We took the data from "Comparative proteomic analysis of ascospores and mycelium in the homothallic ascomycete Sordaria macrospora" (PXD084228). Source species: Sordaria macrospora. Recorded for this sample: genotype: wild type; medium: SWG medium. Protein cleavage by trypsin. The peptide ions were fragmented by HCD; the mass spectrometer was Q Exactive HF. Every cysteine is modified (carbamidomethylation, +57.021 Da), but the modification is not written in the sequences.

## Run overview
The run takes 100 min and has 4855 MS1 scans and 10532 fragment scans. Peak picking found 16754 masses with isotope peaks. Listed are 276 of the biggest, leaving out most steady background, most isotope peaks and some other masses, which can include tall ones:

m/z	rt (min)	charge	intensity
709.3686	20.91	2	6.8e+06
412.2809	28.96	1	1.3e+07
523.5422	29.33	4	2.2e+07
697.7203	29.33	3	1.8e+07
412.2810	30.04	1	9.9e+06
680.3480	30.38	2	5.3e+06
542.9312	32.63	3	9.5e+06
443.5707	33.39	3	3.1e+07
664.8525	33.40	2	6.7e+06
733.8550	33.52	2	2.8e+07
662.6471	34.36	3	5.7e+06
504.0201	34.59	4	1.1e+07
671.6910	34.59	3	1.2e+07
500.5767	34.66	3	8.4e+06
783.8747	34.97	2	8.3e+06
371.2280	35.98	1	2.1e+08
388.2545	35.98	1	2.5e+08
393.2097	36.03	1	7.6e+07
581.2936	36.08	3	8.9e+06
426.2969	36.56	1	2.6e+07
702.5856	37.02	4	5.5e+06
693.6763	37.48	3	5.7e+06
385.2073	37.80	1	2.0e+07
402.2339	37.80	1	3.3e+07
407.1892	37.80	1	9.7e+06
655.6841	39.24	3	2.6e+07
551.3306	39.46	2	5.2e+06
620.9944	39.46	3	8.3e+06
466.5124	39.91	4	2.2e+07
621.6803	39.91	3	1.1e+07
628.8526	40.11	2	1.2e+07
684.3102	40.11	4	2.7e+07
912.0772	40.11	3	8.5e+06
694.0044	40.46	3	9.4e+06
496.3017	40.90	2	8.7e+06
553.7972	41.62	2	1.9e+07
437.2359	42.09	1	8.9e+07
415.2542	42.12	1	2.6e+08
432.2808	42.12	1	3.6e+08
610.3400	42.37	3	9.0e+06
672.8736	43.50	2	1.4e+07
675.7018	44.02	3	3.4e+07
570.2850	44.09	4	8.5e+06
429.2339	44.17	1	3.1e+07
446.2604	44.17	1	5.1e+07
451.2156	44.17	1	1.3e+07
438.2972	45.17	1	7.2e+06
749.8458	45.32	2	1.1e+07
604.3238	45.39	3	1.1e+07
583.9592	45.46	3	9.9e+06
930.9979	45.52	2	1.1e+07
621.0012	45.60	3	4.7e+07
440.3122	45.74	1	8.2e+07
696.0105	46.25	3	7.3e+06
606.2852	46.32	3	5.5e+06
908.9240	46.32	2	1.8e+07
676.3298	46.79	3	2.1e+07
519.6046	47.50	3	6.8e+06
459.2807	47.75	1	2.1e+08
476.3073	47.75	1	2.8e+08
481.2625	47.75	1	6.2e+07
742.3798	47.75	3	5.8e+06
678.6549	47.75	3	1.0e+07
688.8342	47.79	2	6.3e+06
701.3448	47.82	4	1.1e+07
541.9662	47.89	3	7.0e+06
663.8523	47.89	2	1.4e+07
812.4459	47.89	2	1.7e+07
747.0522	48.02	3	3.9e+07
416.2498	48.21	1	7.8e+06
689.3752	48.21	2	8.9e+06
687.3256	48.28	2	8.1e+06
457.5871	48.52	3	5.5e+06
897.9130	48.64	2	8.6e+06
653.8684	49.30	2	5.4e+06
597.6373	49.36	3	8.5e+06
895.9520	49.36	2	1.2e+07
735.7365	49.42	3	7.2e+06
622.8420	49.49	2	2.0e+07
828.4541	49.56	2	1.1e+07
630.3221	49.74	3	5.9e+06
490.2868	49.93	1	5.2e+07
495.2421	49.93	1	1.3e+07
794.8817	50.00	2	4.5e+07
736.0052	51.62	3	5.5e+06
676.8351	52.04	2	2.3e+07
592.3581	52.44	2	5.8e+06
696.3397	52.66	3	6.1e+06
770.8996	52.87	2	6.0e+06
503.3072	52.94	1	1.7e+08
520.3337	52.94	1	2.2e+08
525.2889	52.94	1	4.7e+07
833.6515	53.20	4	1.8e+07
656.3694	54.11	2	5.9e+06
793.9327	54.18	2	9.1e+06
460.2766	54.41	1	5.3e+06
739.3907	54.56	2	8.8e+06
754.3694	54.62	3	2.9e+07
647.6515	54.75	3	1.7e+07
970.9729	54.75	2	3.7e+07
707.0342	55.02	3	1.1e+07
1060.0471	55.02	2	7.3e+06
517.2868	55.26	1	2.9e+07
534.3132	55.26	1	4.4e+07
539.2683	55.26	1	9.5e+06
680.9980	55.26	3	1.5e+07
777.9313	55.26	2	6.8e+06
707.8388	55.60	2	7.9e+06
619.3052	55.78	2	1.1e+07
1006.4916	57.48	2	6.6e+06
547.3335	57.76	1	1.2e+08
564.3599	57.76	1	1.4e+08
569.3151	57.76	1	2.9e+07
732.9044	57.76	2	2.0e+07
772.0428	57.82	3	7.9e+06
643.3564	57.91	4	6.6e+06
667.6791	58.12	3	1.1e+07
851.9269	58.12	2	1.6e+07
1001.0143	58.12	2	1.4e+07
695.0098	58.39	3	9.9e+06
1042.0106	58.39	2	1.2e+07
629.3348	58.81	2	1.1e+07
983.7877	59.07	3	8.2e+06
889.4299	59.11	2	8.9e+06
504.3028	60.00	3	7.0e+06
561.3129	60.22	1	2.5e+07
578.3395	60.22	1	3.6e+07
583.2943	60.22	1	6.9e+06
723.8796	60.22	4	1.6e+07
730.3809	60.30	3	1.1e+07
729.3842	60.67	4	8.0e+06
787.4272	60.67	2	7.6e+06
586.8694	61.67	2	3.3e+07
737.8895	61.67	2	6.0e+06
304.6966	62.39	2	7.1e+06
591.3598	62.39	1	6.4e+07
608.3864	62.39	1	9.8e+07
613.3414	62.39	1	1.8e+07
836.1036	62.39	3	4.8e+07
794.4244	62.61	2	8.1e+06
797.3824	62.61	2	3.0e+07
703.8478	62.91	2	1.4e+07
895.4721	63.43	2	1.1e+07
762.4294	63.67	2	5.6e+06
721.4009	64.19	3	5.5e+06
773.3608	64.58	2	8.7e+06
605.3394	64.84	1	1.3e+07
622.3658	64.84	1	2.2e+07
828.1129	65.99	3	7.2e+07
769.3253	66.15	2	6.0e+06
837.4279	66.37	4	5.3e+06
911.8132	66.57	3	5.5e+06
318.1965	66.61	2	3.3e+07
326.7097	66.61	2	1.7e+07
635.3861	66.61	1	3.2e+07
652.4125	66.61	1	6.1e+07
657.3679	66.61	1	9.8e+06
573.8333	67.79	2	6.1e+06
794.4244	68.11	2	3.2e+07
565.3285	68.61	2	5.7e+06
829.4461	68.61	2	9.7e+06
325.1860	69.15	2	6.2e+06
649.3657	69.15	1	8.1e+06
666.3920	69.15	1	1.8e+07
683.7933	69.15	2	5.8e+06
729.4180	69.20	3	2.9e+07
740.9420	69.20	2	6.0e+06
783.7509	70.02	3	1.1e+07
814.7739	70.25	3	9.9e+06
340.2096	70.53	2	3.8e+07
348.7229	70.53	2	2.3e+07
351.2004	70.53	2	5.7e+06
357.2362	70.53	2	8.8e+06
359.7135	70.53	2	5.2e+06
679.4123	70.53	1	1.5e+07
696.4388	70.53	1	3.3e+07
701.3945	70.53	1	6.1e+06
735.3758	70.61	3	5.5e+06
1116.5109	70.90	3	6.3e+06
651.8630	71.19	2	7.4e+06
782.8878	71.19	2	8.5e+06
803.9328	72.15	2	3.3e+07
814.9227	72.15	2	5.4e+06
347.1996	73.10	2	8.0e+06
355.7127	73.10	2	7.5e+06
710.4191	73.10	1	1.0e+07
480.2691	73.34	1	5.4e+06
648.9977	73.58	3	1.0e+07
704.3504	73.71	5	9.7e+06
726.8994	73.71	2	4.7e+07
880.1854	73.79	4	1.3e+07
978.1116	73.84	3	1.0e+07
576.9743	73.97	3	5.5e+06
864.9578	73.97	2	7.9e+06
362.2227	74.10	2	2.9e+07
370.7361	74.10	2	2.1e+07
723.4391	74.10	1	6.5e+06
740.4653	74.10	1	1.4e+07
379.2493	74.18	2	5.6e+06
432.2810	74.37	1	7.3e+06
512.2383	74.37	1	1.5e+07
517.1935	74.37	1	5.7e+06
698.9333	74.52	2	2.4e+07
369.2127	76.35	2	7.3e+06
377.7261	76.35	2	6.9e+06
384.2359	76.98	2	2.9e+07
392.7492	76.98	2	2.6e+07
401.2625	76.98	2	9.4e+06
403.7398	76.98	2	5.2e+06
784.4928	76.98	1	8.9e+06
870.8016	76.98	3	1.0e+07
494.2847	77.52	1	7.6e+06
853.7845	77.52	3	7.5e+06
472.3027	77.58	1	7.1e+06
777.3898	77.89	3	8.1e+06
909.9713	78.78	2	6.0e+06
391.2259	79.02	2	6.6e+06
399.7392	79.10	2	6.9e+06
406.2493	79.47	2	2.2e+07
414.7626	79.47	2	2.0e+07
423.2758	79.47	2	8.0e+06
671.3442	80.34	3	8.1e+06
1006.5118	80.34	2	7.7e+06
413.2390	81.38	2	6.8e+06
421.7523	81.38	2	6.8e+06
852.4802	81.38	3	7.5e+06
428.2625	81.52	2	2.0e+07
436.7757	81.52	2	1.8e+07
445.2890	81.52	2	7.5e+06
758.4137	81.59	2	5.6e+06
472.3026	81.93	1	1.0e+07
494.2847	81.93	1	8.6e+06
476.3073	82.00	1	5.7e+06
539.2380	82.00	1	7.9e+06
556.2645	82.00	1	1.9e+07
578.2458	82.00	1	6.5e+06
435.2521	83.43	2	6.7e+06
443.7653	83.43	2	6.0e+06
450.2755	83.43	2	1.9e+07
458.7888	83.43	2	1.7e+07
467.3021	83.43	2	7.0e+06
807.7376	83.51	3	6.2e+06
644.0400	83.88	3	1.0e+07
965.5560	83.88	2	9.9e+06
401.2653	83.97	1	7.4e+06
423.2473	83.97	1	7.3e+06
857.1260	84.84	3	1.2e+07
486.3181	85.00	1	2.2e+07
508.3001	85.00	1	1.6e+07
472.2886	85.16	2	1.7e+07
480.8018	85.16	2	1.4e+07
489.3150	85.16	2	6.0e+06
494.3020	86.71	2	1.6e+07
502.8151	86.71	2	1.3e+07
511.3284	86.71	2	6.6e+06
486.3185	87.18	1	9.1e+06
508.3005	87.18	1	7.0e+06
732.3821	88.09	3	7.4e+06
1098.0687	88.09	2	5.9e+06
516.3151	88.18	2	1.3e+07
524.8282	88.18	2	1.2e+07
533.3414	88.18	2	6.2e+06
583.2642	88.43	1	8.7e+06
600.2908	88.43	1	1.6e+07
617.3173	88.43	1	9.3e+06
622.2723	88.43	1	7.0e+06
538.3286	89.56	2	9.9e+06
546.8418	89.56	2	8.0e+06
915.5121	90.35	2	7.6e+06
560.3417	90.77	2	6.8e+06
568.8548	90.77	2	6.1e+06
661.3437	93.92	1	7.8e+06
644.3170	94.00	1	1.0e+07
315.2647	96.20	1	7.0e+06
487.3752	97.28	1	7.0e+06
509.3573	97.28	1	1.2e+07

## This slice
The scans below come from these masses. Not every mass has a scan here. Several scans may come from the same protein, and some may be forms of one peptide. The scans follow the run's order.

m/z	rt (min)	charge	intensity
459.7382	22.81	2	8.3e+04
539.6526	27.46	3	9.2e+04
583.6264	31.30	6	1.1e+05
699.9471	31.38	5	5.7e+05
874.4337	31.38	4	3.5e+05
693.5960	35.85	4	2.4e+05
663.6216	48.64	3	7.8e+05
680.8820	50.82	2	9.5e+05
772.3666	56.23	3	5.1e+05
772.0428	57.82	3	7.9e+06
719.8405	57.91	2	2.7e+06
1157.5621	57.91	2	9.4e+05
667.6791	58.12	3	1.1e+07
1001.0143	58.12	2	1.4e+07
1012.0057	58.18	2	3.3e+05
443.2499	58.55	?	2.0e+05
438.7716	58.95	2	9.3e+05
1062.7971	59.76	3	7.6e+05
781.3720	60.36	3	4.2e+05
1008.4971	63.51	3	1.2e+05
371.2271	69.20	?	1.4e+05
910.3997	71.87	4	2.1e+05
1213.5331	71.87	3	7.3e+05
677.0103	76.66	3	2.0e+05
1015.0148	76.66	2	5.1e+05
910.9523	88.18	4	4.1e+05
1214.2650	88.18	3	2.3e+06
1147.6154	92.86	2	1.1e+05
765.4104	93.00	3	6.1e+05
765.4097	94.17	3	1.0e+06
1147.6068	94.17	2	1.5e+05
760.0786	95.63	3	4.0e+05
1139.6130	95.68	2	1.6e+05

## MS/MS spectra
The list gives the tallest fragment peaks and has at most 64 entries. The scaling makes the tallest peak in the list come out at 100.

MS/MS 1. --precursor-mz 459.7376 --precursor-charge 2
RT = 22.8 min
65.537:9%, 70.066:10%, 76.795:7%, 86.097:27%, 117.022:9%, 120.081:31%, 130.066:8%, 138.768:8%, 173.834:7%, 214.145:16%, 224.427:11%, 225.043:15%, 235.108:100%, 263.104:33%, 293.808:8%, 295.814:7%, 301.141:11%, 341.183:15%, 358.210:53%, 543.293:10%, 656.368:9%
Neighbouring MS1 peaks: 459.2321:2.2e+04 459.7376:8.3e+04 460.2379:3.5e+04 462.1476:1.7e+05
Candidate sequences: {"DFLANPNK": "90%"}
Source protein: Catalase-peroxidase (katG, A0A8S8ZXI8)
Peak identities: 70.07 = imm(P), 86.10 = imm(L/I), 120.08 = imm(F), 235.11 = a_2, 263.10 = b_2, 341.18 = y_3-NH3, 358.21 = y_3, 543.29 = y_5, 656.37 = y_6

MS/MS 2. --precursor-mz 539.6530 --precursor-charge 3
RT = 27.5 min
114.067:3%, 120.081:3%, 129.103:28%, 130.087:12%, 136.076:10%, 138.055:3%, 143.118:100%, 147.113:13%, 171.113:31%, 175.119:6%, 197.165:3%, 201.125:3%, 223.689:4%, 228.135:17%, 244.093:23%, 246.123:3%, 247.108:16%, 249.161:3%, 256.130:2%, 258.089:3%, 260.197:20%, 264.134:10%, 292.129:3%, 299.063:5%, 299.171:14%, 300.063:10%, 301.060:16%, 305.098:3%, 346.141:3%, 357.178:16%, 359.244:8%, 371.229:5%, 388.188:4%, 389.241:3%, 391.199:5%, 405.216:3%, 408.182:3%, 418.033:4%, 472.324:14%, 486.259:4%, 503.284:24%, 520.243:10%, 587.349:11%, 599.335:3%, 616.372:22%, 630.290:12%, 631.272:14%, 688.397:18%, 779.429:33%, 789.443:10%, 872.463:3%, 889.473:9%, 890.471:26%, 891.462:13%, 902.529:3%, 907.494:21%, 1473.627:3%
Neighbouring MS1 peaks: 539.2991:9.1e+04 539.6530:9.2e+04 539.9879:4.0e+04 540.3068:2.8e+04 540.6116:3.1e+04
Candidate sequences: {"KKLPTM[Oxidation]LTTDLALR": "90%"}
Source protein: Catalase-peroxidase (katG, A0A8S8ZXI8)
Peak identities: 129.10 = b_2++, 175.12 = y_1, 359.24 = y_3, 472.32 = y_4, 587.35 = y_5, 688.40 = y_6, 789.44 = y_7, 902.53 = y_8
Another precursor seems to contribute: AVQYLNEIK, charge 2, m/z 539.30; its peaks: 147.11 = y_1, 171.11 = b_2, 260.20 = y_2, 299.17 = b_3, 389.24 = y_3, 503.28 = y_4, 779.43 = y_6

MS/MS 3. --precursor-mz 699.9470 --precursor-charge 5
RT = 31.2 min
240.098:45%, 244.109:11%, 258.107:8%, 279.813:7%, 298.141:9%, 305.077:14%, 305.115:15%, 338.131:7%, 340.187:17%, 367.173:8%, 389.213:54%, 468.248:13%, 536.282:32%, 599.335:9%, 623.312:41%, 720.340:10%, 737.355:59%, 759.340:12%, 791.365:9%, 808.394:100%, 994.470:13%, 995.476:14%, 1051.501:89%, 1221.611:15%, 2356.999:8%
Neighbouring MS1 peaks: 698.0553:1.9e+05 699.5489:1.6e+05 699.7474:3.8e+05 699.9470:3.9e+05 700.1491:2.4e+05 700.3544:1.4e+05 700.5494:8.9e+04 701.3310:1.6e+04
Candidate sequences: {"THGAGPTHHVGKEPEAAPIEQQGLGWANSFGQGK at M+2": "80%", "THGAGPTHHVGKEPEAAPIEQQ[Deamidated]GLGWANSFGQGK at M+1": "5%", "THGAGPTHHVGKEPEAAPIEQ[Deamidated]QGLGWANSFGQGK at M+1": "5%"}
Source protein: Catalase-peroxidase (katG, A0A8S8ZXI8)
Peak identities under the best match: 240.10 = internal EQ-H2O, 244.11 = internal GW, 258.11 = internal EQ, 298.14 = internal PEA, 340.19 = internal PIE, 367.17 = b_4, 389.21 = y_4, 536.28 = y_5, 623.31 = y_6, 720.34 = y_7-NH3, 737.36 = y_7, 759.34 = b_8, 791.37 = y_8-NH3, 808.39 = y_8, 994.47 = y_9, 995.48 = b_10, 1051.50 = y_10, 1221.61 = y_12

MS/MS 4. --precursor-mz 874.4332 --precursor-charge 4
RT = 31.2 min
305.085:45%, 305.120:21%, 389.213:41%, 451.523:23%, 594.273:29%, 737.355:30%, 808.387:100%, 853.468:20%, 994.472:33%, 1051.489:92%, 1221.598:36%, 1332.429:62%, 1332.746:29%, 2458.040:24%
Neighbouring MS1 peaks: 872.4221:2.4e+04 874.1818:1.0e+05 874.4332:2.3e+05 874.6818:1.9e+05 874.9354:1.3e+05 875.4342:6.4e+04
Candidate sequences: {"THGAGPTHHVGKEPEAAPIEQQGLGWANSFGQGK at M+1": "55%", "other": "45%"}
Source protein: Catalase-peroxidase (katG, A0A8S8ZXI8), if the peptide is right
Peak identities: 389.21 = y_4, 737.36 = y_7, 808.39 = y_8, 994.47 = y_9, 1051.49 = y_10, 1221.60 = y_12

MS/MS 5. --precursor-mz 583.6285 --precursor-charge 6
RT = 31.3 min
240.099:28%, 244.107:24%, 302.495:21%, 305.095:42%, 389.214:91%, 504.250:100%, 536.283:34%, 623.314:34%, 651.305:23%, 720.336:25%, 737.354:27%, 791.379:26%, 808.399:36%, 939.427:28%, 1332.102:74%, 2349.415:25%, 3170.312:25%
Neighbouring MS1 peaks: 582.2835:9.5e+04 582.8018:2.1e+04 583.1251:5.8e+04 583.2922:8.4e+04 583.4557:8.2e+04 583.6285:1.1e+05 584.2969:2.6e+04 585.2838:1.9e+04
Candidate sequences: {"THGAGPTHHVGKEPEAAPIEQQGLGWANSFGQGK at M+3": "55%", "other": "45%"}
Source protein: Catalase-peroxidase (katG, A0A8S8ZXI8), if the peptide is right
Peak identities: 244.11 = internal GW, 389.21 = y_4, 536.28 = y_5, 623.31 = y_6, 720.34 = y_7-NH3, 737.35 = y_7, 808.40 = y_8

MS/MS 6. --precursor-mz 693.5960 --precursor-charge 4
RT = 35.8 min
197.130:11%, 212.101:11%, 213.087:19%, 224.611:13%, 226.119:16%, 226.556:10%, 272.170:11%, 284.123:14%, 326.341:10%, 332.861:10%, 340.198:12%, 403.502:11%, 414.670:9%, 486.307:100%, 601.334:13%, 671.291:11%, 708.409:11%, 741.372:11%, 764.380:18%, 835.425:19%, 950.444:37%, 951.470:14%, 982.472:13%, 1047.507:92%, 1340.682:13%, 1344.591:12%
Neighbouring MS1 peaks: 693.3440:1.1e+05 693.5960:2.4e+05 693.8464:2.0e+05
Candidate sequences: {"SPAGANQWVAKN[Deamidated]AEPSIPDAYDPNKK at M+2": "45%", "SPAGANQWVAKNAEPSIPDAYDPNKK at M+3": "20%", "SPAGAN[Deamidated]QWVAKNAEPSIPDAYDPNKK at M+2": "20%", "SPAGANQ[Deamidated]WVAKNAEPSIPDAYDPNKK at M+2": "5%"}
Source protein: Catalase-peroxidase (katG, A0A8S8ZXI8)
Peak identities under the best match: 212.10 = internal PN, 213.09 = internal PD, 226.12 = internal PAG, 284.12 = internal PDA, 340.20 = internal PNK, 486.31 = y_4, 601.33 = y_5, 764.38 = y_6, 835.43 = y_7, 950.44 = y_8, 982.47 = b_10, 1047.51 = y_9

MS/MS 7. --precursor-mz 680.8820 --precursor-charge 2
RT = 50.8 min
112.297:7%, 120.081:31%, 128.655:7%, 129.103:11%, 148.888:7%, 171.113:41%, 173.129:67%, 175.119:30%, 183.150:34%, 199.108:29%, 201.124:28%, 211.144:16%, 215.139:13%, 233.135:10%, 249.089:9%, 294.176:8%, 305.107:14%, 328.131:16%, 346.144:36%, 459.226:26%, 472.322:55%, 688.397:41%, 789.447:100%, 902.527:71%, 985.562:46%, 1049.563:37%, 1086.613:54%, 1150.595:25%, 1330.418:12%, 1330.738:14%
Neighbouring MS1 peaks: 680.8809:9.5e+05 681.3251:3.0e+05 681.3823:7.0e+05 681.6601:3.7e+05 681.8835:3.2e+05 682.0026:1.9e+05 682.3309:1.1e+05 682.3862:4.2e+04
Compared with scan 2, the neutral mass is about 256.19 Da lighter. Shared peaks include scan 2's y_1, y_4, y_6, y_7 and y_8.
Candidate sequences: {"LPTM[Oxidation]LTTDLALR": "99%"}
Source protein: Catalase-peroxidase (katG, A0A8S8ZXI8)
Peak identities: 171.11 = internal PT-CO, 175.12 = y_1, 183.15 = a_2, 199.11 = internal PT, 211.14 = b_2, 215.14 = internal LT, 249.09 = internal TM[Oxidation], 294.18 = b_3-H2O, 328.13 = internal PTM[Oxidation]-H2O, 346.14 = internal PTM[Oxidation], 459.23 = b_4, 472.32 = y_4, 688.40 = y_6, 789.45 = y_7, 902.53 = y_8, 985.56 = y_9-CH4SO, 1049.56 = y_9, 1086.61 = y_10-CH4SO

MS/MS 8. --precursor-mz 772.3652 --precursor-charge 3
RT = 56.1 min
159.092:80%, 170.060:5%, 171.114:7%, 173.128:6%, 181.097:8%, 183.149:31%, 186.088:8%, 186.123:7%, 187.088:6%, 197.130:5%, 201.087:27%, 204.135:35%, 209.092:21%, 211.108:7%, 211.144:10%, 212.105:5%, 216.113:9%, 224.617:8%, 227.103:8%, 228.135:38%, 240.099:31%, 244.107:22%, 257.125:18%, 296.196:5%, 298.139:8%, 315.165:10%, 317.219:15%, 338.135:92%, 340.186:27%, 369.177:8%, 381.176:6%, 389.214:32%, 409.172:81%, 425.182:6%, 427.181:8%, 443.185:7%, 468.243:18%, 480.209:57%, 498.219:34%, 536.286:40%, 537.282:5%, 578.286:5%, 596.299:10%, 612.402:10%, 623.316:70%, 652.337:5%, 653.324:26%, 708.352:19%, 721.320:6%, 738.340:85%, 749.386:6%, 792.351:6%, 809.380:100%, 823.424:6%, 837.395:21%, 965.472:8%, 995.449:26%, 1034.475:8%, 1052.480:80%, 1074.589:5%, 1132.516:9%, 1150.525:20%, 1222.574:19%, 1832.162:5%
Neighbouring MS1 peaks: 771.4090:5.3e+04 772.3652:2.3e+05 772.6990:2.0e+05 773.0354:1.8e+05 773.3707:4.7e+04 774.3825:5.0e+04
Candidate sequences: {"EPEAAPIEQQGLGWAN[Deamidated]SFGQGK": "99%"}
Source protein: Catalase-peroxidase (katG, A0A8S8ZXI8)
Peak identities: 159.09 = imm(W), 171.11 = internal GL, 183.15 = internal PI-CO, 186.09 = internal QG, 186.12 = y_2-H2O, 201.09 = internal EA, 204.14 = y_2, 209.09 = b_2-H2O, 211.14 = internal PI, 216.11 = internal GW-CO, 227.10 = b_2, 228.14 = internal GLG, 244.11 = internal GW, 257.13 = internal QQ, 298.14 = internal PEA, 315.17 = y_3-NH3, 338.14 = b_3-H2O, 340.19 = internal PIE, 369.18 = internal PEAA, 389.21 = y_4, 409.17 = b_4-H2O, 427.18 = b_4, 443.19 = internal EQQG, 468.24 = internal PIEQ, 480.21 = b_5-H2O, 498.22 = b_5, 536.29 = y_5, 596.30 = internal PIEQQ, 623.32 = y_6, 653.32 = internal PIEQQG, 708.35 = b_7, 721.32 = y_7-NH3, 738.34 = y_7, 792.35 = y_8-NH3, 809.38 = y_8, 837.40 = b_8, 965.47 = b_9, 995.45 = y_9, 1034.48 = y_10-H2O, 1052.48 = y_10, 1132.52 = b_11-H2O, 1150.53 = b_11, 1222.57 = y_12

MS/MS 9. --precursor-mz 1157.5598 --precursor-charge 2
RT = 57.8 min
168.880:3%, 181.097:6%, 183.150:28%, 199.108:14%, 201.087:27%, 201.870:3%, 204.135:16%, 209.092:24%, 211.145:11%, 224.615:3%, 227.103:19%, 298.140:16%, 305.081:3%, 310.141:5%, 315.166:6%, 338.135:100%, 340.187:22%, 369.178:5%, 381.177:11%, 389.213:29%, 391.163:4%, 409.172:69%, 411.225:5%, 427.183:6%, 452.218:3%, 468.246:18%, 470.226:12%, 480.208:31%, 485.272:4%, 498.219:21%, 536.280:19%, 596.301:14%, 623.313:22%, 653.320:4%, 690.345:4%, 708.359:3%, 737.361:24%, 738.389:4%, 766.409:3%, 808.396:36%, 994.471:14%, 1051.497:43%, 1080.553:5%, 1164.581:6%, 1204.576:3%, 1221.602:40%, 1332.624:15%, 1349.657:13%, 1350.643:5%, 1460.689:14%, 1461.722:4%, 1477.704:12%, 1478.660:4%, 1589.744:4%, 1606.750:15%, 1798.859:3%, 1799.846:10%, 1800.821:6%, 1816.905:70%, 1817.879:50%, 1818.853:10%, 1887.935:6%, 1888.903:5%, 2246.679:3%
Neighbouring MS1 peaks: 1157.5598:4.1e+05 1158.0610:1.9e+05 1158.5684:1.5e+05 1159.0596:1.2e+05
Compared with scan 8, this peptide measures about 0.97 Da lighter. Shared peaks include scan 8's b_2, b_4, b_5, b_7, y_2, y_4, y_5 and y_6. Moved by the same mass: scan 8's y_7 to 737.36, y_8 to 808.40, y_9 to 994.47, y_10 to 1051.50, y_12 to 1221.60.
Candidate sequences: {"EPEAAPIEQQGLGWANSFGQGK": "99%"}
Source protein: Catalase-peroxidase (katG, A0A8S8ZXI8)
Peak identities: 183.15 = internal PI-CO, 199.11 = a_2, 201.09 = internal EA, 204.14 = y_2, 209.09 = b_2-H2O, 211.15 = internal PI, 227.10 = b_2, 298.14 = internal PEA, 315.17 = y_3-NH3, 338.14 = b_3-H2O, 340.19 = internal PIE, 369.18 = internal PEAA, 389.21 = y_4, 409.17 = b_4-H2O, 411.23 = internal APIE, 427.18 = b_4, 468.25 = internal PIEQ, 470.23 = a_5, 480.21 = b_5-H2O, 498.22 = b_5, 536.28 = y_5, 596.30 = internal PIEQQ, 623.31 = y_6, 690.35 = b_7-H2O, 708.36 = b_7, 737.36 = y_7, 808.40 = y_8, 994.47 = y_9, 1051.50 = y_10, 1164.58 = y_11, 1204.58 = y_12-NH3, 1221.60 = y_12, 1332.62 = y_13-NH3, 1349.66 = y_13, 1460.69 = y_14-NH3, 1477.70 = y_14, 1589.74 = y_15-NH3, 1606.75 = y_15, 1798.86 = y_17-H2O, 1799.85 = y_17-NH3, 1816.91 = y_17, 1887.94 = y_18

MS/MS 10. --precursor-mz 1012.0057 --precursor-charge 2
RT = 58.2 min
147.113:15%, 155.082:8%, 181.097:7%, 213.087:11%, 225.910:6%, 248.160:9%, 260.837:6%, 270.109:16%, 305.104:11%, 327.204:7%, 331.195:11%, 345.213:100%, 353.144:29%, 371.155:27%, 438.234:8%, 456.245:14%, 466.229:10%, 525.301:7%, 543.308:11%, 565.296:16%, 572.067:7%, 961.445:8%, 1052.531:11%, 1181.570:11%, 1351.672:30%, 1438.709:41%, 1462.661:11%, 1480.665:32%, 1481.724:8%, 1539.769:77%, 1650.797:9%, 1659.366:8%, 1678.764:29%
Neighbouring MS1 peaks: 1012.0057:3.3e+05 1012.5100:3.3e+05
Candidate sequences: {"GPDTITSGLEVTWTPTPTK with a sodium ion in place of a proton (+21.982 Da); the site is not settled": "90%"}
Source protein: Catalase-peroxidase (katG, A0A8S8ZXI8)
Peak identities: 147.11 = y_1, 155.08 = b_2, 213.09 = internal PD, 248.16 = y_2, 270.11 = b_3, 327.20 = y_3-H2O, 345.21 = y_3, 353.14 = b_4-H2O, 371.16 = b_4, 466.23 = b_5-H2O, 525.30 = y_5-H2O, 543.31 = y_5, 1181.57 = y_10, 1351.67 = y_12, 1438.71 = y_13, 1462.66 = b_14-H2O, 1480.67 = b_14, 1539.77 = y_14, 1650.80 = a_16, 1678.76 = b_16

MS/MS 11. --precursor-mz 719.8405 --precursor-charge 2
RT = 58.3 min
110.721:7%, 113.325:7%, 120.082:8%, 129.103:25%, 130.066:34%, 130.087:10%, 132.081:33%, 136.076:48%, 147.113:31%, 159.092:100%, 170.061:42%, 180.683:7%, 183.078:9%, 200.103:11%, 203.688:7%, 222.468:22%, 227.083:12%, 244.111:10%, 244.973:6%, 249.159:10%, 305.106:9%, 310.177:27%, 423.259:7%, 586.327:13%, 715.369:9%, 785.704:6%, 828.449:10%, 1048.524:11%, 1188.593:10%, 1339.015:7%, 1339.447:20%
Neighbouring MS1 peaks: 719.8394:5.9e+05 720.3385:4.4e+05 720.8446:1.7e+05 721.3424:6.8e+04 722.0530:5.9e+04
Candidate sequences: {"WGM[Oxidation]GYLEYLYK": "99%"}
Source protein: Catalase-peroxidase (katG, A0A8S8ZXI8)
Peak identities: 129.10 = y_1-H2O, 130.09 = y_1-NH3, 136.08 = imm(Y), 147.11 = y_1, 159.09 = imm(W), 244.11 = b_2, 310.18 = y_2, 423.26 = y_3, 586.33 = y_4, 715.37 = y_5, 828.45 = y_6, 1048.52 = y_8, 1188.59 = y_10-CH4SO

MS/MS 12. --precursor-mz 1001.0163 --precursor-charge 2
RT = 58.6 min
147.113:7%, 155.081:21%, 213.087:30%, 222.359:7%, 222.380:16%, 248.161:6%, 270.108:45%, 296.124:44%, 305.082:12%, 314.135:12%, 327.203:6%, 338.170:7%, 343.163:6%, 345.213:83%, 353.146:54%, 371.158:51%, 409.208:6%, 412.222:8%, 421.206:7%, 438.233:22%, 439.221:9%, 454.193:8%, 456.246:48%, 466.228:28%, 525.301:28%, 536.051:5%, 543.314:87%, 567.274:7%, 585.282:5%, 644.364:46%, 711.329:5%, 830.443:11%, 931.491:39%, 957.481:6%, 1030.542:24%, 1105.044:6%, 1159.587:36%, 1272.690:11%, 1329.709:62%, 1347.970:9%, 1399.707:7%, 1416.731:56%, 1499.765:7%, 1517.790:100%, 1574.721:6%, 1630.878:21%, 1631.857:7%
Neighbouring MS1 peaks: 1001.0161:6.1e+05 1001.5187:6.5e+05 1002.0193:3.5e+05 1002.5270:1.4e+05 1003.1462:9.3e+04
Compared with scan 10, this peptide measures about 21.98 Da lighter. Shared peaks include scan 10's b_2, b_3, b_4, y_1, y_2, y_3 and y_5. Moved by the same mass: scan 10's y_10 to 1159.59, y_12 to 1329.71, y_13 to 1416.73, y_14 to 1517.79.
Candidate sequences: {"GPDTITSGLEVTWTPTPTK": "99%"}
Source protein: Catalase-peroxidase (katG, A0A8S8ZXI8)
Peak identities: 147.11 = y_1, 155.08 = b_2, 213.09 = internal PD, 248.16 = y_2, 270.11 = b_3, 296.12 = internal PDT-H2O, 314.14 = internal PDT, 327.20 = y_3-H2O, 343.16 = a_4, 345.21 = y_3, 353.15 = b_4-H2O, 371.16 = b_4, 466.23 = b_5-H2O, 525.30 = y_5-H2O, 543.31 = y_5, 567.27 = b_6-H2O, 585.28 = b_6, 644.36 = y_6, 711.33 = b_8-H2O, 830.44 = y_7, 931.49 = y_8, 1159.59 = y_10, 1272.69 = y_11, 1329.71 = y_12, 1399.71 = y_13-NH3, 1416.73 = y_13, 1499.77 = y_14-H2O, 1517.79 = y_14, 1630.88 = y_15

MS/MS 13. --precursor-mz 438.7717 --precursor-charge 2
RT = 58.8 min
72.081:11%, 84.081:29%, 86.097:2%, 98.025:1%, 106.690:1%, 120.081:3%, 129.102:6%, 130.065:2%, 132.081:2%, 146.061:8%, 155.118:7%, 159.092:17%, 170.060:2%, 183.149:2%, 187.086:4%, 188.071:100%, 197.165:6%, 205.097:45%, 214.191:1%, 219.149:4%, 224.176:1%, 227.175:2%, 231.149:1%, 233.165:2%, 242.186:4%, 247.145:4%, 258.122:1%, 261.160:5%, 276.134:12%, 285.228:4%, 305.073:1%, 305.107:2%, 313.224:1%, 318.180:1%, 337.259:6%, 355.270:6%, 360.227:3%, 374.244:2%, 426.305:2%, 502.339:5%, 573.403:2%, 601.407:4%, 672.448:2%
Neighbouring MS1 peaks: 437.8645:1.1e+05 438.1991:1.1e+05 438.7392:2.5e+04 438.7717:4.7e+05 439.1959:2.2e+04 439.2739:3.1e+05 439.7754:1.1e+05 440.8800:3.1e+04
Candidate sequences: {"KLIFVAW": "99%"}
Source protein: Catalase-peroxidase (katG, A0A8S8ZXI8)
Peak identities: 72.08 = imm(V), 84.08 = imm(K-NH3), 86.10 = imm(L/I), 120.08 = imm(F), 159.09 = imm(W), 187.09 = y_1-H2O, 205.10 = y_1, 214.19 = a_2, 224.18 = b_2-H2O, 242.19 = b_2, 258.12 = y_2-H2O, 276.13 = y_2, 318.18 = internal FVA, 337.26 = b_3-H2O, 355.27 = b_3, 360.23 = internal IFV, 374.24 = internal LIF, 502.34 = b_4, 601.41 = b_5, 672.45 = b_6

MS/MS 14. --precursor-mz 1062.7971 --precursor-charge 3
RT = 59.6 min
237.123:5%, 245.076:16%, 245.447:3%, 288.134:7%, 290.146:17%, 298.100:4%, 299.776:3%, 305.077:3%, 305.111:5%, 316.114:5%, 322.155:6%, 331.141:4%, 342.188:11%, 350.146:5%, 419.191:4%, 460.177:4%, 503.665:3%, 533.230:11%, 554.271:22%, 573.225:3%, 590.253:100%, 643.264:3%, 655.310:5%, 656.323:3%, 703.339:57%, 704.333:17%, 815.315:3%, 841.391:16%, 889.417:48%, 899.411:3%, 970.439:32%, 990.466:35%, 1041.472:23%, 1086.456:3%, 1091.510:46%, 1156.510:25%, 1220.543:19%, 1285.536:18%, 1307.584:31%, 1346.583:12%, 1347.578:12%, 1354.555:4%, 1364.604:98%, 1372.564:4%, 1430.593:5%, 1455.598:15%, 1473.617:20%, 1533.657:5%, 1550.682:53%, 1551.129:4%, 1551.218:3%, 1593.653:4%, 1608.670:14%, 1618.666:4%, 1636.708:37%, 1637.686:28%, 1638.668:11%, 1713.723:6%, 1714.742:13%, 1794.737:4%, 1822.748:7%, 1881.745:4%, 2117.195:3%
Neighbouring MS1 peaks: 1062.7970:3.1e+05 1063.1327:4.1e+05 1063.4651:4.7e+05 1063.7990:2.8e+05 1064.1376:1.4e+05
Candidate sequences: {"AGGRPDTWEADESTYWGSETTWLGNEDR": "99%"}
Source protein: Catalase-peroxidase (katG, A0A8S8ZXI8)
Peak identities: 245.08 = internal DE, 288.13 = internal TW, 290.15 = y_2, 298.10 = internal EAD-H2O, 316.11 = internal EAD, 331.14 = internal WGS, 342.19 = b_4, 419.19 = y_3, 533.23 = y_4, 554.27 = b_6, 573.23 = y_5-NH3, 590.25 = y_5, 643.26 = b_12++, 655.31 = b_7, 703.34 = y_6, 841.39 = b_8, 889.42 = y_7, 970.44 = b_9, 990.47 = y_8, 1041.47 = b_10, 1091.51 = y_9, 1156.51 = b_11, 1220.54 = y_10, 1285.54 = b_12, 1307.58 = y_11, 1346.58 = y_12-H2O, 1347.58 = y_12-NH3, 1354.56 = b_13-H2O, 1364.60 = y_12, 1372.56 = b_13, 1455.60 = b_14-H2O, 1473.62 = b_14, 1533.66 = y_13-NH3, 1550.68 = y_13, 1618.67 = b_15-H2O, 1636.71 = b_15, 1713.72 = y_14, 1822.75 = b_16

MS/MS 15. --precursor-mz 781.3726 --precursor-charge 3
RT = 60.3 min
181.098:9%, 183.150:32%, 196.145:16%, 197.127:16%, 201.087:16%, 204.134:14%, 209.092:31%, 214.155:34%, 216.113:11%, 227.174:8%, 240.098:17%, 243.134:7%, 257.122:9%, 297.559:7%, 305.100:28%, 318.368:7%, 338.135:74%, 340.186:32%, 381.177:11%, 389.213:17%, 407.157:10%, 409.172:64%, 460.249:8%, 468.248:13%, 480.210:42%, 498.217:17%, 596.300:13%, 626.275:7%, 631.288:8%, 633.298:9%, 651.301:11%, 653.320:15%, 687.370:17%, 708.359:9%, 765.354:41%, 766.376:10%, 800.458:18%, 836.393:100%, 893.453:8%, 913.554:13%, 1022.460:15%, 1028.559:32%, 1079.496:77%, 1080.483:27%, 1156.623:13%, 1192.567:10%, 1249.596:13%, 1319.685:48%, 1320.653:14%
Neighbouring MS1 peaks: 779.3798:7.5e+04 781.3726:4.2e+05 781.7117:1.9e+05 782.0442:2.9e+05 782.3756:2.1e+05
Against scan 9, the neutral mass is about 27.99 Da heavier. Recurring here: scan 9's b_5, b_7, y_2 and y_4. Moved by the same mass: scan 9's y_6 to 651.30, y_7 to 765.35, y_8 to 836.39, y_9 to 1022.46, y_10 to 1079.50.
Candidate sequences: {"EPEAAPIEQQGLGWANS[Formyl]FGQGK": "85%", "other": "15%"}
Source protein: Catalase-peroxidase (katG, A0A8S8ZXI8)
Peak identities: 201.09 = internal EA, 204.13 = y_2, 209.09 = b_2-H2O, 243.13 = internal IE, 257.12 = internal QQ, 338.14 = b_3-H2O, 340.19 = internal PIE, 389.21 = y_4, 409.17 = b_4-H2O, 468.25 = internal PIEQ, 480.21 = b_5-H2O, 498.22 = b_5, 596.30 = internal PIEQQ, 633.30 = y_6-H2O, 651.30 = y_6, 653.32 = internal PIEQQG, 708.36 = b_7, 765.35 = y_7, 836.39 = y_8, 1022.46 = y_9, 1079.50 = y_10, 1192.57 = y_11, 1249.60 = y_12, 1320.65 = b_13

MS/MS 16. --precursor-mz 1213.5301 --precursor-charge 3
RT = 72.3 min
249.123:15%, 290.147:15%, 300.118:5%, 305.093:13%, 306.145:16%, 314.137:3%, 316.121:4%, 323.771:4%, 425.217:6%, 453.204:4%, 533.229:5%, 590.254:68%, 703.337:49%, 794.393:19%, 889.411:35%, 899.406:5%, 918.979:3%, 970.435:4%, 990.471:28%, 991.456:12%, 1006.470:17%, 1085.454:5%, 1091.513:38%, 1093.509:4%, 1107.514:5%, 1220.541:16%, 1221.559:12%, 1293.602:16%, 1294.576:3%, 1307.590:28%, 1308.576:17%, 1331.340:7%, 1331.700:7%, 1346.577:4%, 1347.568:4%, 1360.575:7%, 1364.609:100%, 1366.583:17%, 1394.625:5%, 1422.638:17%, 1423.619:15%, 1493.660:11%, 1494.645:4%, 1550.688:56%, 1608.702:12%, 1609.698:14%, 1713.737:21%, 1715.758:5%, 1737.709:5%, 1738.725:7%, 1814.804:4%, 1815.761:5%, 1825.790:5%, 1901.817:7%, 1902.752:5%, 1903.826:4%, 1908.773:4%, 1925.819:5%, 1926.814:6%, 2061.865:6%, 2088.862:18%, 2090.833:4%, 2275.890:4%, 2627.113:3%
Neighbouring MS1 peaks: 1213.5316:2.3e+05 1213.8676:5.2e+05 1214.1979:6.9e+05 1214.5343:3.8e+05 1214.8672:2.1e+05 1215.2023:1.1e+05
Relative to scan 14, this peptide measures about 452.20 Da heavier. Recurring here: that scan's y_7, y_8, y_9, y_10, y_11, y_12, y_13 and y_14. Moved by the same mass: that scan's b_4 to 794.39 (b_8 here), b_6 to 1006.47 (b_10 here), b_7 to 1107.51 (b_11 here), b_8 to 1293.60 (b_12 here), b_9 to 1422.64 (b_13 here).
Candidate sequences: {"TFGFAGGRPDTWEADESTYWGSETTWLGNEDR": "99%"}
Source protein: Catalase-peroxidase (katG, A0A8S8ZXI8)
Peak identities: 249.12 = b_2, 290.15 = y_2, 306.15 = b_3, 425.22 = a_4, 453.20 = b_4, 533.23 = y_4, 590.25 = y_5, 703.34 = y_6, 794.39 = b_8, 889.41 = y_7, 899.41 = y_15-NH3++, 990.47 = y_8, 1006.47 = b_10, 1091.51 = y_9, 1107.51 = b_11, 1220.54 = y_10, 1293.60 = b_12, 1307.59 = y_11, 1346.58 = y_12-H2O, 1347.57 = y_12-NH3, 1364.61 = y_12, 1366.58 = b_25-H2O++, 1422.64 = b_13, 1493.66 = b_14, 1550.69 = y_13, 1608.70 = b_15, 1609.70 = b_15 isotope, 1713.74 = y_14, 1814.80 = y_15, 1901.82 = y_16, 1908.77 = b_18-NH3, 1925.82 = b_18, 1926.81 = b_18 isotope, 2088.86 = b_19

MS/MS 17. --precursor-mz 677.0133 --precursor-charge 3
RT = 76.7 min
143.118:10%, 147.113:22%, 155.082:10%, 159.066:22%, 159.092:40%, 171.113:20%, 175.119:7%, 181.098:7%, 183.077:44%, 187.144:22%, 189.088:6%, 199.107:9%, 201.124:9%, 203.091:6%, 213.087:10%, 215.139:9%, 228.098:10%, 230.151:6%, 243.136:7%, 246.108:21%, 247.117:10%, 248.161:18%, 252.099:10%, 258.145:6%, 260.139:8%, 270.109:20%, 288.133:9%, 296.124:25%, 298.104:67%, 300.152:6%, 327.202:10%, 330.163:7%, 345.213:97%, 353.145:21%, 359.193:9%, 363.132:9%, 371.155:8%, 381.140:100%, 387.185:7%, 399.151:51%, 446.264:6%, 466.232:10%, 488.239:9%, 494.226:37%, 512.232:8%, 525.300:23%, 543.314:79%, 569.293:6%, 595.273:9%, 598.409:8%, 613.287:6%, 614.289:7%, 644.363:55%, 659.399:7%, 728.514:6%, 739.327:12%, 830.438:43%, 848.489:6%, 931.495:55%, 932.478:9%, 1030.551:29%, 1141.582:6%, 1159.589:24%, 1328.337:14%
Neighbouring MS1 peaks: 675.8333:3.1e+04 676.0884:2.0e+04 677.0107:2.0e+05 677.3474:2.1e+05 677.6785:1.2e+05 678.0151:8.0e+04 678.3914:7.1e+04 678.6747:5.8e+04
Against scan 12, the neutral mass is about 28.00 Da heavier. Recurring here: scan 12's y_1, y_2, y_3, y_5, y_6, y_7, y_8 and y_10. Moved by the same mass: scan 12's b_2 to 183.08, b_3 to 298.10, b_4 to 399.15, b_6 to 613.29.
Candidate sequences: {"[Formyl]-GPDTITSGLEVTWTPTPTK": "85%", "other": "15%"}
Source protein: Catalase-peroxidase (katG, A0A8S8ZXI8)
Peak identities: 143.12 = internal GL-CO, 147.11 = y_1, 155.08 = a_2, 159.09 = imm(W), 171.11 = internal GL, 181.10 = internal TP-H2O, 183.08 = b_2, 187.14 = internal TI-CO, 189.09 = internal TS, 199.11 = internal TP, 201.12 = internal VT, 213.09 = internal PD, 215.14 = internal TI, 228.10 = internal TSG-H2O, 230.15 = y_2-H2O, 243.14 = internal LE, 246.11 = internal TSG, 248.16 = y_2, 258.15 = internal SGL, 260.14 = internal TW-CO, 270.11 = a_3, 288.13 = internal TW, 298.10 = b_3, 327.20 = y_3-H2O, 330.16 = internal DTI, 345.21 = y_3, 359.19 = internal ITSG, 371.16 = a_4, 381.14 = b_4-H2O, 387.19 = internal SGLE, 399.15 = b_4, 446.26 = y_4, 494.23 = b_5-H2O, 512.23 = b_5, 525.30 = y_5-H2O, 543.31 = y_5, 595.27 = b_6-H2O, 613.29 = b_6, 644.36 = y_6, 739.33 = b_8-H2O, 830.44 = y_7, 931.50 = y_8, 1030.55 = y_9, 1141.58 = y_10-H2O, 1159.59 = y_10

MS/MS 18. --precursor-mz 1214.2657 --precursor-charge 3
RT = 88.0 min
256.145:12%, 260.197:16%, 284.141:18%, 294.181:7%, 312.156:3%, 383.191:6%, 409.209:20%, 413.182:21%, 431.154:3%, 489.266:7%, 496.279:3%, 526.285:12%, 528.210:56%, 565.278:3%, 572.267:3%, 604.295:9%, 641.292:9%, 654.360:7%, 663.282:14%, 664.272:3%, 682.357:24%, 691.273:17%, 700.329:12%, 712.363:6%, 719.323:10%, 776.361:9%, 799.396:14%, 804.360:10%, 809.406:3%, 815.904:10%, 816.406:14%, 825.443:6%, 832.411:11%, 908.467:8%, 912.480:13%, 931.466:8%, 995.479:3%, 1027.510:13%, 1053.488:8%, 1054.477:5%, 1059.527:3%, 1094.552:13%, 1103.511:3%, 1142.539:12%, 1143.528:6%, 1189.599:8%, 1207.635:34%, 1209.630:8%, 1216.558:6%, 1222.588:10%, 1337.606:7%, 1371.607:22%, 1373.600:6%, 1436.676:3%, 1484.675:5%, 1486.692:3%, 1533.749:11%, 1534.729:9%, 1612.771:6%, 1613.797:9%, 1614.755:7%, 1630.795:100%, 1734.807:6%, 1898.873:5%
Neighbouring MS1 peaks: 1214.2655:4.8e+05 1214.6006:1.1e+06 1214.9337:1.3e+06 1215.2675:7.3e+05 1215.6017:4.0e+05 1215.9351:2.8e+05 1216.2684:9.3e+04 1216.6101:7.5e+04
Candidate sequences: {"WIGPEVPSEVLPWEDYIPPVDYQVIDDNDIK": "99%"}
Source protein: Catalase-peroxidase (katG, A0A8S8ZXI8)
Peak identities: 256.15 = internal PW-CO, 260.20 = y_2, 284.14 = internal PW, 294.18 = internal PPV, 312.16 = internal PVD, 383.19 = internal GPEV, 409.21 = internal PPVD, 413.18 = internal PWE, 431.15 = internal WED, 489.27 = y_4, 526.29 = internal PSEVL, 528.21 = internal PWED, 565.28 = b_5-H2O, 572.27 = internal PPVDY, 604.30 = y_5, 654.36 = a_6, 682.36 = b_6, 691.27 = internal PWEDY, 700.33 = internal PPVDYQ, 719.32 = y_6, 804.36 = internal PWEDYI, 815.90 = y_14++, 816.41 = y_14++ isotope, 832.41 = y_7, 931.47 = y_8, 995.48 = b_9, 1059.53 = y_9, 1094.55 = b_10, 1207.64 = b_11, 1222.59 = y_10, 1337.61 = y_11, 1436.68 = y_12, 1533.75 = y_13, 1612.77 = y_14-H2O, 1613.80 = y_14-NH3, 1630.80 = y_14, 1734.81 = b_15

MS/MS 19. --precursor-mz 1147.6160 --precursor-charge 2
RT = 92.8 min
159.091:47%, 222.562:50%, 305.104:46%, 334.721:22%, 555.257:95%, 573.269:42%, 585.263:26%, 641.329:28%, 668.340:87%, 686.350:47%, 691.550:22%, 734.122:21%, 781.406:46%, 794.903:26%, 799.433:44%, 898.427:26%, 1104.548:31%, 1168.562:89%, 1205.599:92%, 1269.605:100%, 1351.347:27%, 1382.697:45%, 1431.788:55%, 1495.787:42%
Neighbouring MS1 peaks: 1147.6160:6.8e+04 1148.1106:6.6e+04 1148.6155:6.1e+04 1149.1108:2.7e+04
Candidate sequences: {"ISWADLLLLTGNVALESM[Oxidation]GFK": "90%"}
Source protein: Catalase-peroxidase (katG, A0A8S8ZXI8)
Peak identities: 159.09 = imm(W), 555.26 = b_5-H2O, 573.27 = b_5, 585.26 = y_5, 668.34 = b_6-H2O, 686.35 = b_6, 799.43 = b_7, 898.43 = y_8, 1168.56 = y_11, 1269.61 = y_12, 1382.70 = y_13, 1431.79 = y_14-CH4SO, 1495.79 = y_14

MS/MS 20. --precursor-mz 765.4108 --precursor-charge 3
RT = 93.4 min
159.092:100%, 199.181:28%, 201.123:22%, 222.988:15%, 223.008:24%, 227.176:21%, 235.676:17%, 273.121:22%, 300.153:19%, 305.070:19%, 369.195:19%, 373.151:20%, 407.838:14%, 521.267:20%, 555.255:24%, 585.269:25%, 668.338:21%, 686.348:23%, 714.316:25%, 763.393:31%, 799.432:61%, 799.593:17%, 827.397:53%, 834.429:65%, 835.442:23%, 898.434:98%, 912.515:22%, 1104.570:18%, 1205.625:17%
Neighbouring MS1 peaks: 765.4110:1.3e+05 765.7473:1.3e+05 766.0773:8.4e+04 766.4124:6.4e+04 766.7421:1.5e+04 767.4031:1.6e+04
The same neutral mass as scan 19, in a different charge state. The peaks in common include that scan's b_6, b_7, y_5 and y_8.
Candidate sequences: {"ISWADLLLLTGNVALESM[Oxidation]GFK": "90%"}
Source protein: Catalase-peroxidase (katG, A0A8S8ZXI8)
Peak identities: 159.09 = imm(W), 199.18 = internal LL-CO, 201.12 = b_2, 227.18 = internal LL, 273.12 = internal TGN, 300.15 = internal ADL, 369.20 = b_3-H2O, 373.15 = internal WAD, 555.26 = b_5-H2O, 585.27 = y_5, 668.34 = b_6-H2O, 686.35 = b_6, 714.32 = y_6, 763.39 = y_7-CH4SO, 799.43 = b_7, 827.40 = y_7, 834.43 = y_8-CH4SO, 898.43 = y_8, 912.52 = b_8, 1104.57 = y_11-CH4SO

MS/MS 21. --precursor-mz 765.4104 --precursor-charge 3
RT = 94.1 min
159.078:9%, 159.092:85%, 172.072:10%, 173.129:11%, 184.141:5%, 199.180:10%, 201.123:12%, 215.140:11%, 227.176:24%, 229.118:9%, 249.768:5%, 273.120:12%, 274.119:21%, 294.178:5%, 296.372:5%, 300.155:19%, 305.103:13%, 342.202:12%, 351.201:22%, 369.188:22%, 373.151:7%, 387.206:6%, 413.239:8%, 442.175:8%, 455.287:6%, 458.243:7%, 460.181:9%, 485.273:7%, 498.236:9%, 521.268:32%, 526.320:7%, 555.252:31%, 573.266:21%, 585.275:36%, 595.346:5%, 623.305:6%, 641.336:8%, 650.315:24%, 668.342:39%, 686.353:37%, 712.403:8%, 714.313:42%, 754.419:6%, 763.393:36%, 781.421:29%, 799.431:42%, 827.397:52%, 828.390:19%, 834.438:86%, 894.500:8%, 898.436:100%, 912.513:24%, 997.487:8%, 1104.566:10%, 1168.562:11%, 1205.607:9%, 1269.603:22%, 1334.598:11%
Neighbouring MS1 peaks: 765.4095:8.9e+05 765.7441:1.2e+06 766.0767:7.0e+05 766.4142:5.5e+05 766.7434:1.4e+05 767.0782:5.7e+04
Same precursor as scan 20. Recurring here: scan 20's b_2, b_6, b_7, b_8, y_5, y_6, y_7 and y_8.
Candidate sequences: {"ISWADLLLLTGNVALESM[Oxidation]GFK": "99%"}
Source protein: Catalase-peroxidase (katG, A0A8S8ZXI8)
Peak identities: 159.08 = internal TG, 159.09 = imm(W), 172.07 = internal GN, 173.13 = a_2, 199.18 = internal LL-CO, 201.12 = b_2, 215.14 = internal LT, 227.18 = internal LL, 229.12 = internal DL, 273.12 = internal TGN, 274.12 = internal SW, 294.18 = y_2, 300.16 = internal ADL, 342.20 = internal DLL, 351.20 = y_3, 369.19 = b_3-H2O, 373.15 = internal WAD, 387.21 = b_3, 413.24 = internal ADLL, 455.29 = internal DLLL, 458.24 = b_4, 460.18 = internal SWAD, 498.24 = y_4, 521.27 = y_5-CH4SO, 555.25 = b_5-H2O, 573.27 = b_5, 585.28 = y_5, 650.32 = y_6-CH4SO, 668.34 = b_6-H2O, 686.35 = b_6, 714.31 = y_6, 763.39 = y_7-CH4SO, 781.42 = b_7-H2O, 799.43 = b_7, 827.40 = y_7, 834.44 = y_8-CH4SO, 894.50 = b_8-H2O, 898.44 = y_8, 912.51 = b_8, 997.49 = y_9, 1104.57 = y_11-CH4SO, 1168.56 = y_11, 1205.61 = y_12-CH4SO, 1269.60 = y_12

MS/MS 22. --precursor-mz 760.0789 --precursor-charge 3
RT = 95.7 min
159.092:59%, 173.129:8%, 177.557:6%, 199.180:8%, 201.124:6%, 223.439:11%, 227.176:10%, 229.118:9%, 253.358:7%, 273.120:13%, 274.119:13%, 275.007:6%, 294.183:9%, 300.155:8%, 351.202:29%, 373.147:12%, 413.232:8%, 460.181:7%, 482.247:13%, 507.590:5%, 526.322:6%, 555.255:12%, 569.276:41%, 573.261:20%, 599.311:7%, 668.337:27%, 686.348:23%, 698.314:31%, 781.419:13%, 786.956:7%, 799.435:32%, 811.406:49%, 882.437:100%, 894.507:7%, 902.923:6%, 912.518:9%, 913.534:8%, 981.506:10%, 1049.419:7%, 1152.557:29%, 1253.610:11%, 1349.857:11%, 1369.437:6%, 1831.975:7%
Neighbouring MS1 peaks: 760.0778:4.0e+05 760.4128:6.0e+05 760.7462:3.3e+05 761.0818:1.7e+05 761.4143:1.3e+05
Relative to scan 21, this peptide measures about 15.99 Da lighter. The peaks in common include scan 21's b_2, b_5, b_6, b_7, b_8, y_2 and y_3. Moved by the same mass: scan 21's y_4 to 482.25, y_5 to 569.28, y_6 to 698.31, y_7 to 811.41, y_8 to 882.44.
Candidate sequences: {"ISWADLLLLTGNVALESMGFK": "99%"}
Source protein: Catalase-peroxidase (katG, A0A8S8ZXI8)
Peak identities: 159.09 = imm(W), 173.13 = a_2, 199.18 = internal LL-CO, 201.12 = b_2, 227.18 = internal LL, 229.12 = internal DL, 273.12 = internal TGN, 274.12 = internal SW, 294.18 = y_2, 300.16 = internal ADL, 351.20 = y_3, 373.15 = internal WAD, 460.18 = internal SWAD, 482.25 = y_4, 555.26 = b_5-H2O, 569.28 = y_5, 573.26 = b_5, 668.34 = b_6-H2O, 686.35 = b_6, 698.31 = y_6, 781.42 = b_7-H2O, 799.44 = b_7, 811.41 = y_7, 882.44 = y_8, 894.51 = b_8-H2O, 912.52 = b_8, 981.51 = y_9, 1152.56 = y_11, 1253.61 = y_12

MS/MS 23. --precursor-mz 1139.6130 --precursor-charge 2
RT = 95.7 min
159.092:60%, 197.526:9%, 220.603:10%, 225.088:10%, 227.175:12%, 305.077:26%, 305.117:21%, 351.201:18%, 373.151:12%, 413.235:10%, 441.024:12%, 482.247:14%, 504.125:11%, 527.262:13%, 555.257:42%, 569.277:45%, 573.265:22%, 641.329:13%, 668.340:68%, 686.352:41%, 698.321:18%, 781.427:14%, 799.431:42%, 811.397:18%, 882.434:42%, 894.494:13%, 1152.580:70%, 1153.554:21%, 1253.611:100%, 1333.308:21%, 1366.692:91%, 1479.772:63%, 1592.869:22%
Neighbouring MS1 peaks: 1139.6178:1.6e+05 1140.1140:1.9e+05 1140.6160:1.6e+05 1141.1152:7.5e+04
The same neutral mass as scan 22, at another charge and at about the same time. Shared peaks include scan 22's y_3, y_4, y_5, y_6, y_7, y_8, y_11 and y_12.
Candidate sequences: {"ISWADLLLLTGNVALESMGFK": "99%"}
Source protein: Catalase-peroxidase (katG, A0A8S8ZXI8)
Peak identities: 159.09 = imm(W), 227.18 = internal LL, 351.20 = y_3, 373.15 = internal WAD, 413.24 = internal ADLL, 482.25 = y_4, 555.26 = b_5-H2O, 569.28 = y_5, 573.27 = b_5, 668.34 = b_6-H2O, 686.35 = b_6, 698.32 = y_6, 781.43 = b_7-H2O, 799.43 = b_7, 811.40 = y_7, 882.43 = y_8, 894.49 = b_8-H2O, 1152.58 = y_11, 1253.61 = y_12, 1366.69 = y_13, 1479.77 = y_14, 1592.87 = y_15

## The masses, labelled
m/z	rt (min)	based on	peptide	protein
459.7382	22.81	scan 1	DFLANPNK	katG
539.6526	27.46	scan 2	KKLPTM[Oxidation]LTTDLALR	katG
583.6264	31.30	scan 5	THGAGPTHHVGKEPEAAPIEQQGLGWANSFGQGK at M+3 (uncertain)	katG, if the peptide is right
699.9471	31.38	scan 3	THGAGPTHHVGKEPEAAPIEQQGLGWANSFGQGK at M+2 (uncertain)	katG
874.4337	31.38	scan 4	THGAGPTHHVGKEPEAAPIEQQGLGWANSFGQGK at M+1 (uncertain)	katG, if the peptide is right
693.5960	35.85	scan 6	SPAGANQWVAKN[Deamidated]AEPSIPDAYDPNKK at M+2 (uncertain)	katG
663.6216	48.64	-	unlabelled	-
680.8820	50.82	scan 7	LPTM[Oxidation]LTTDLALR	katG
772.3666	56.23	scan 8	EPEAAPIEQQGLGWAN[Deamidated]SFGQGK	katG
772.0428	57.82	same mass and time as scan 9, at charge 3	EPEAAPIEQQGLGWANSFGQGK	katG
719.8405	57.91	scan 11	WGM[Oxidation]GYLEYLYK	katG
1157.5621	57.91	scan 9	EPEAAPIEQQGLGWANSFGQGK	katG
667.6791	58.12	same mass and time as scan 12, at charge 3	GPDTITSGLEVTWTPTPTK	katG
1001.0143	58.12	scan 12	GPDTITSGLEVTWTPTPTK	katG
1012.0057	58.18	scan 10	GPDTITSGLEVTWTPTPTK, carrying a sodium ion in place of a proton (+21.982 Da) at an undetermined site	katG
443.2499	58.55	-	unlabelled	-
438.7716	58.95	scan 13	KLIFVAW	katG
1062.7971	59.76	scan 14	AGGRPDTWEADESTYWGSETTWLGNEDR	katG
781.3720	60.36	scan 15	EPEAAPIEQQGLGWANS[Formyl]FGQGK	katG
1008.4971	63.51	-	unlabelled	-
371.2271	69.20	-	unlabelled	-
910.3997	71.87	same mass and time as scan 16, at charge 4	TFGFAGGRPDTWEADESTYWGSETTWLGNEDR	katG
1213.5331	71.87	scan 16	TFGFAGGRPDTWEADESTYWGSETTWLGNEDR	katG
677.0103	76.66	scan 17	[Formyl]-GPDTITSGLEVTWTPTPTK	katG
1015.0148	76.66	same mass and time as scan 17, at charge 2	[Formyl]-GPDTITSGLEVTWTPTPTK	katG
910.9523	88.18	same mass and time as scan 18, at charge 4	WIGPEVPSEVLPWEDYIPPVDYQVIDDNDIK	katG
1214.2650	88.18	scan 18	WIGPEVPSEVLPWEDYIPPVDYQVIDDNDIK	katG
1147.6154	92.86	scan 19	ISWADLLLLTGNVALESM[Oxidation]GFK	katG
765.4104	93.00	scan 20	ISWADLLLLTGNVALESM[Oxidation]GFK	katG
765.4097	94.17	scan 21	ISWADLLLLTGNVALESM[Oxidation]GFK	katG
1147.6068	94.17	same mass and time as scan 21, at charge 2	ISWADLLLLTGNVALESM[Oxidation]GFK	katG
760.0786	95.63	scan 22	ISWADLLLLTGNVALESMGFK	katG
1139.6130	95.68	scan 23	ISWADLLLLTGNVALESMGFK	katG

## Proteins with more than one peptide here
- Scans 1, 2, 3, 6, 7, 8, 9, 10, 11, 12, 13, 14, 15, 16, 17, 18, 19, 20, 21, 22 and 23: 13 peptides of Catalase-peroxidase (katG, A0A8S8ZXI8). These scans cover residues 142-194, 247-310, 318-356, 367-374, 397-427 and 442-448 of its 716 residues. Scans 4 and 5 may belong here too.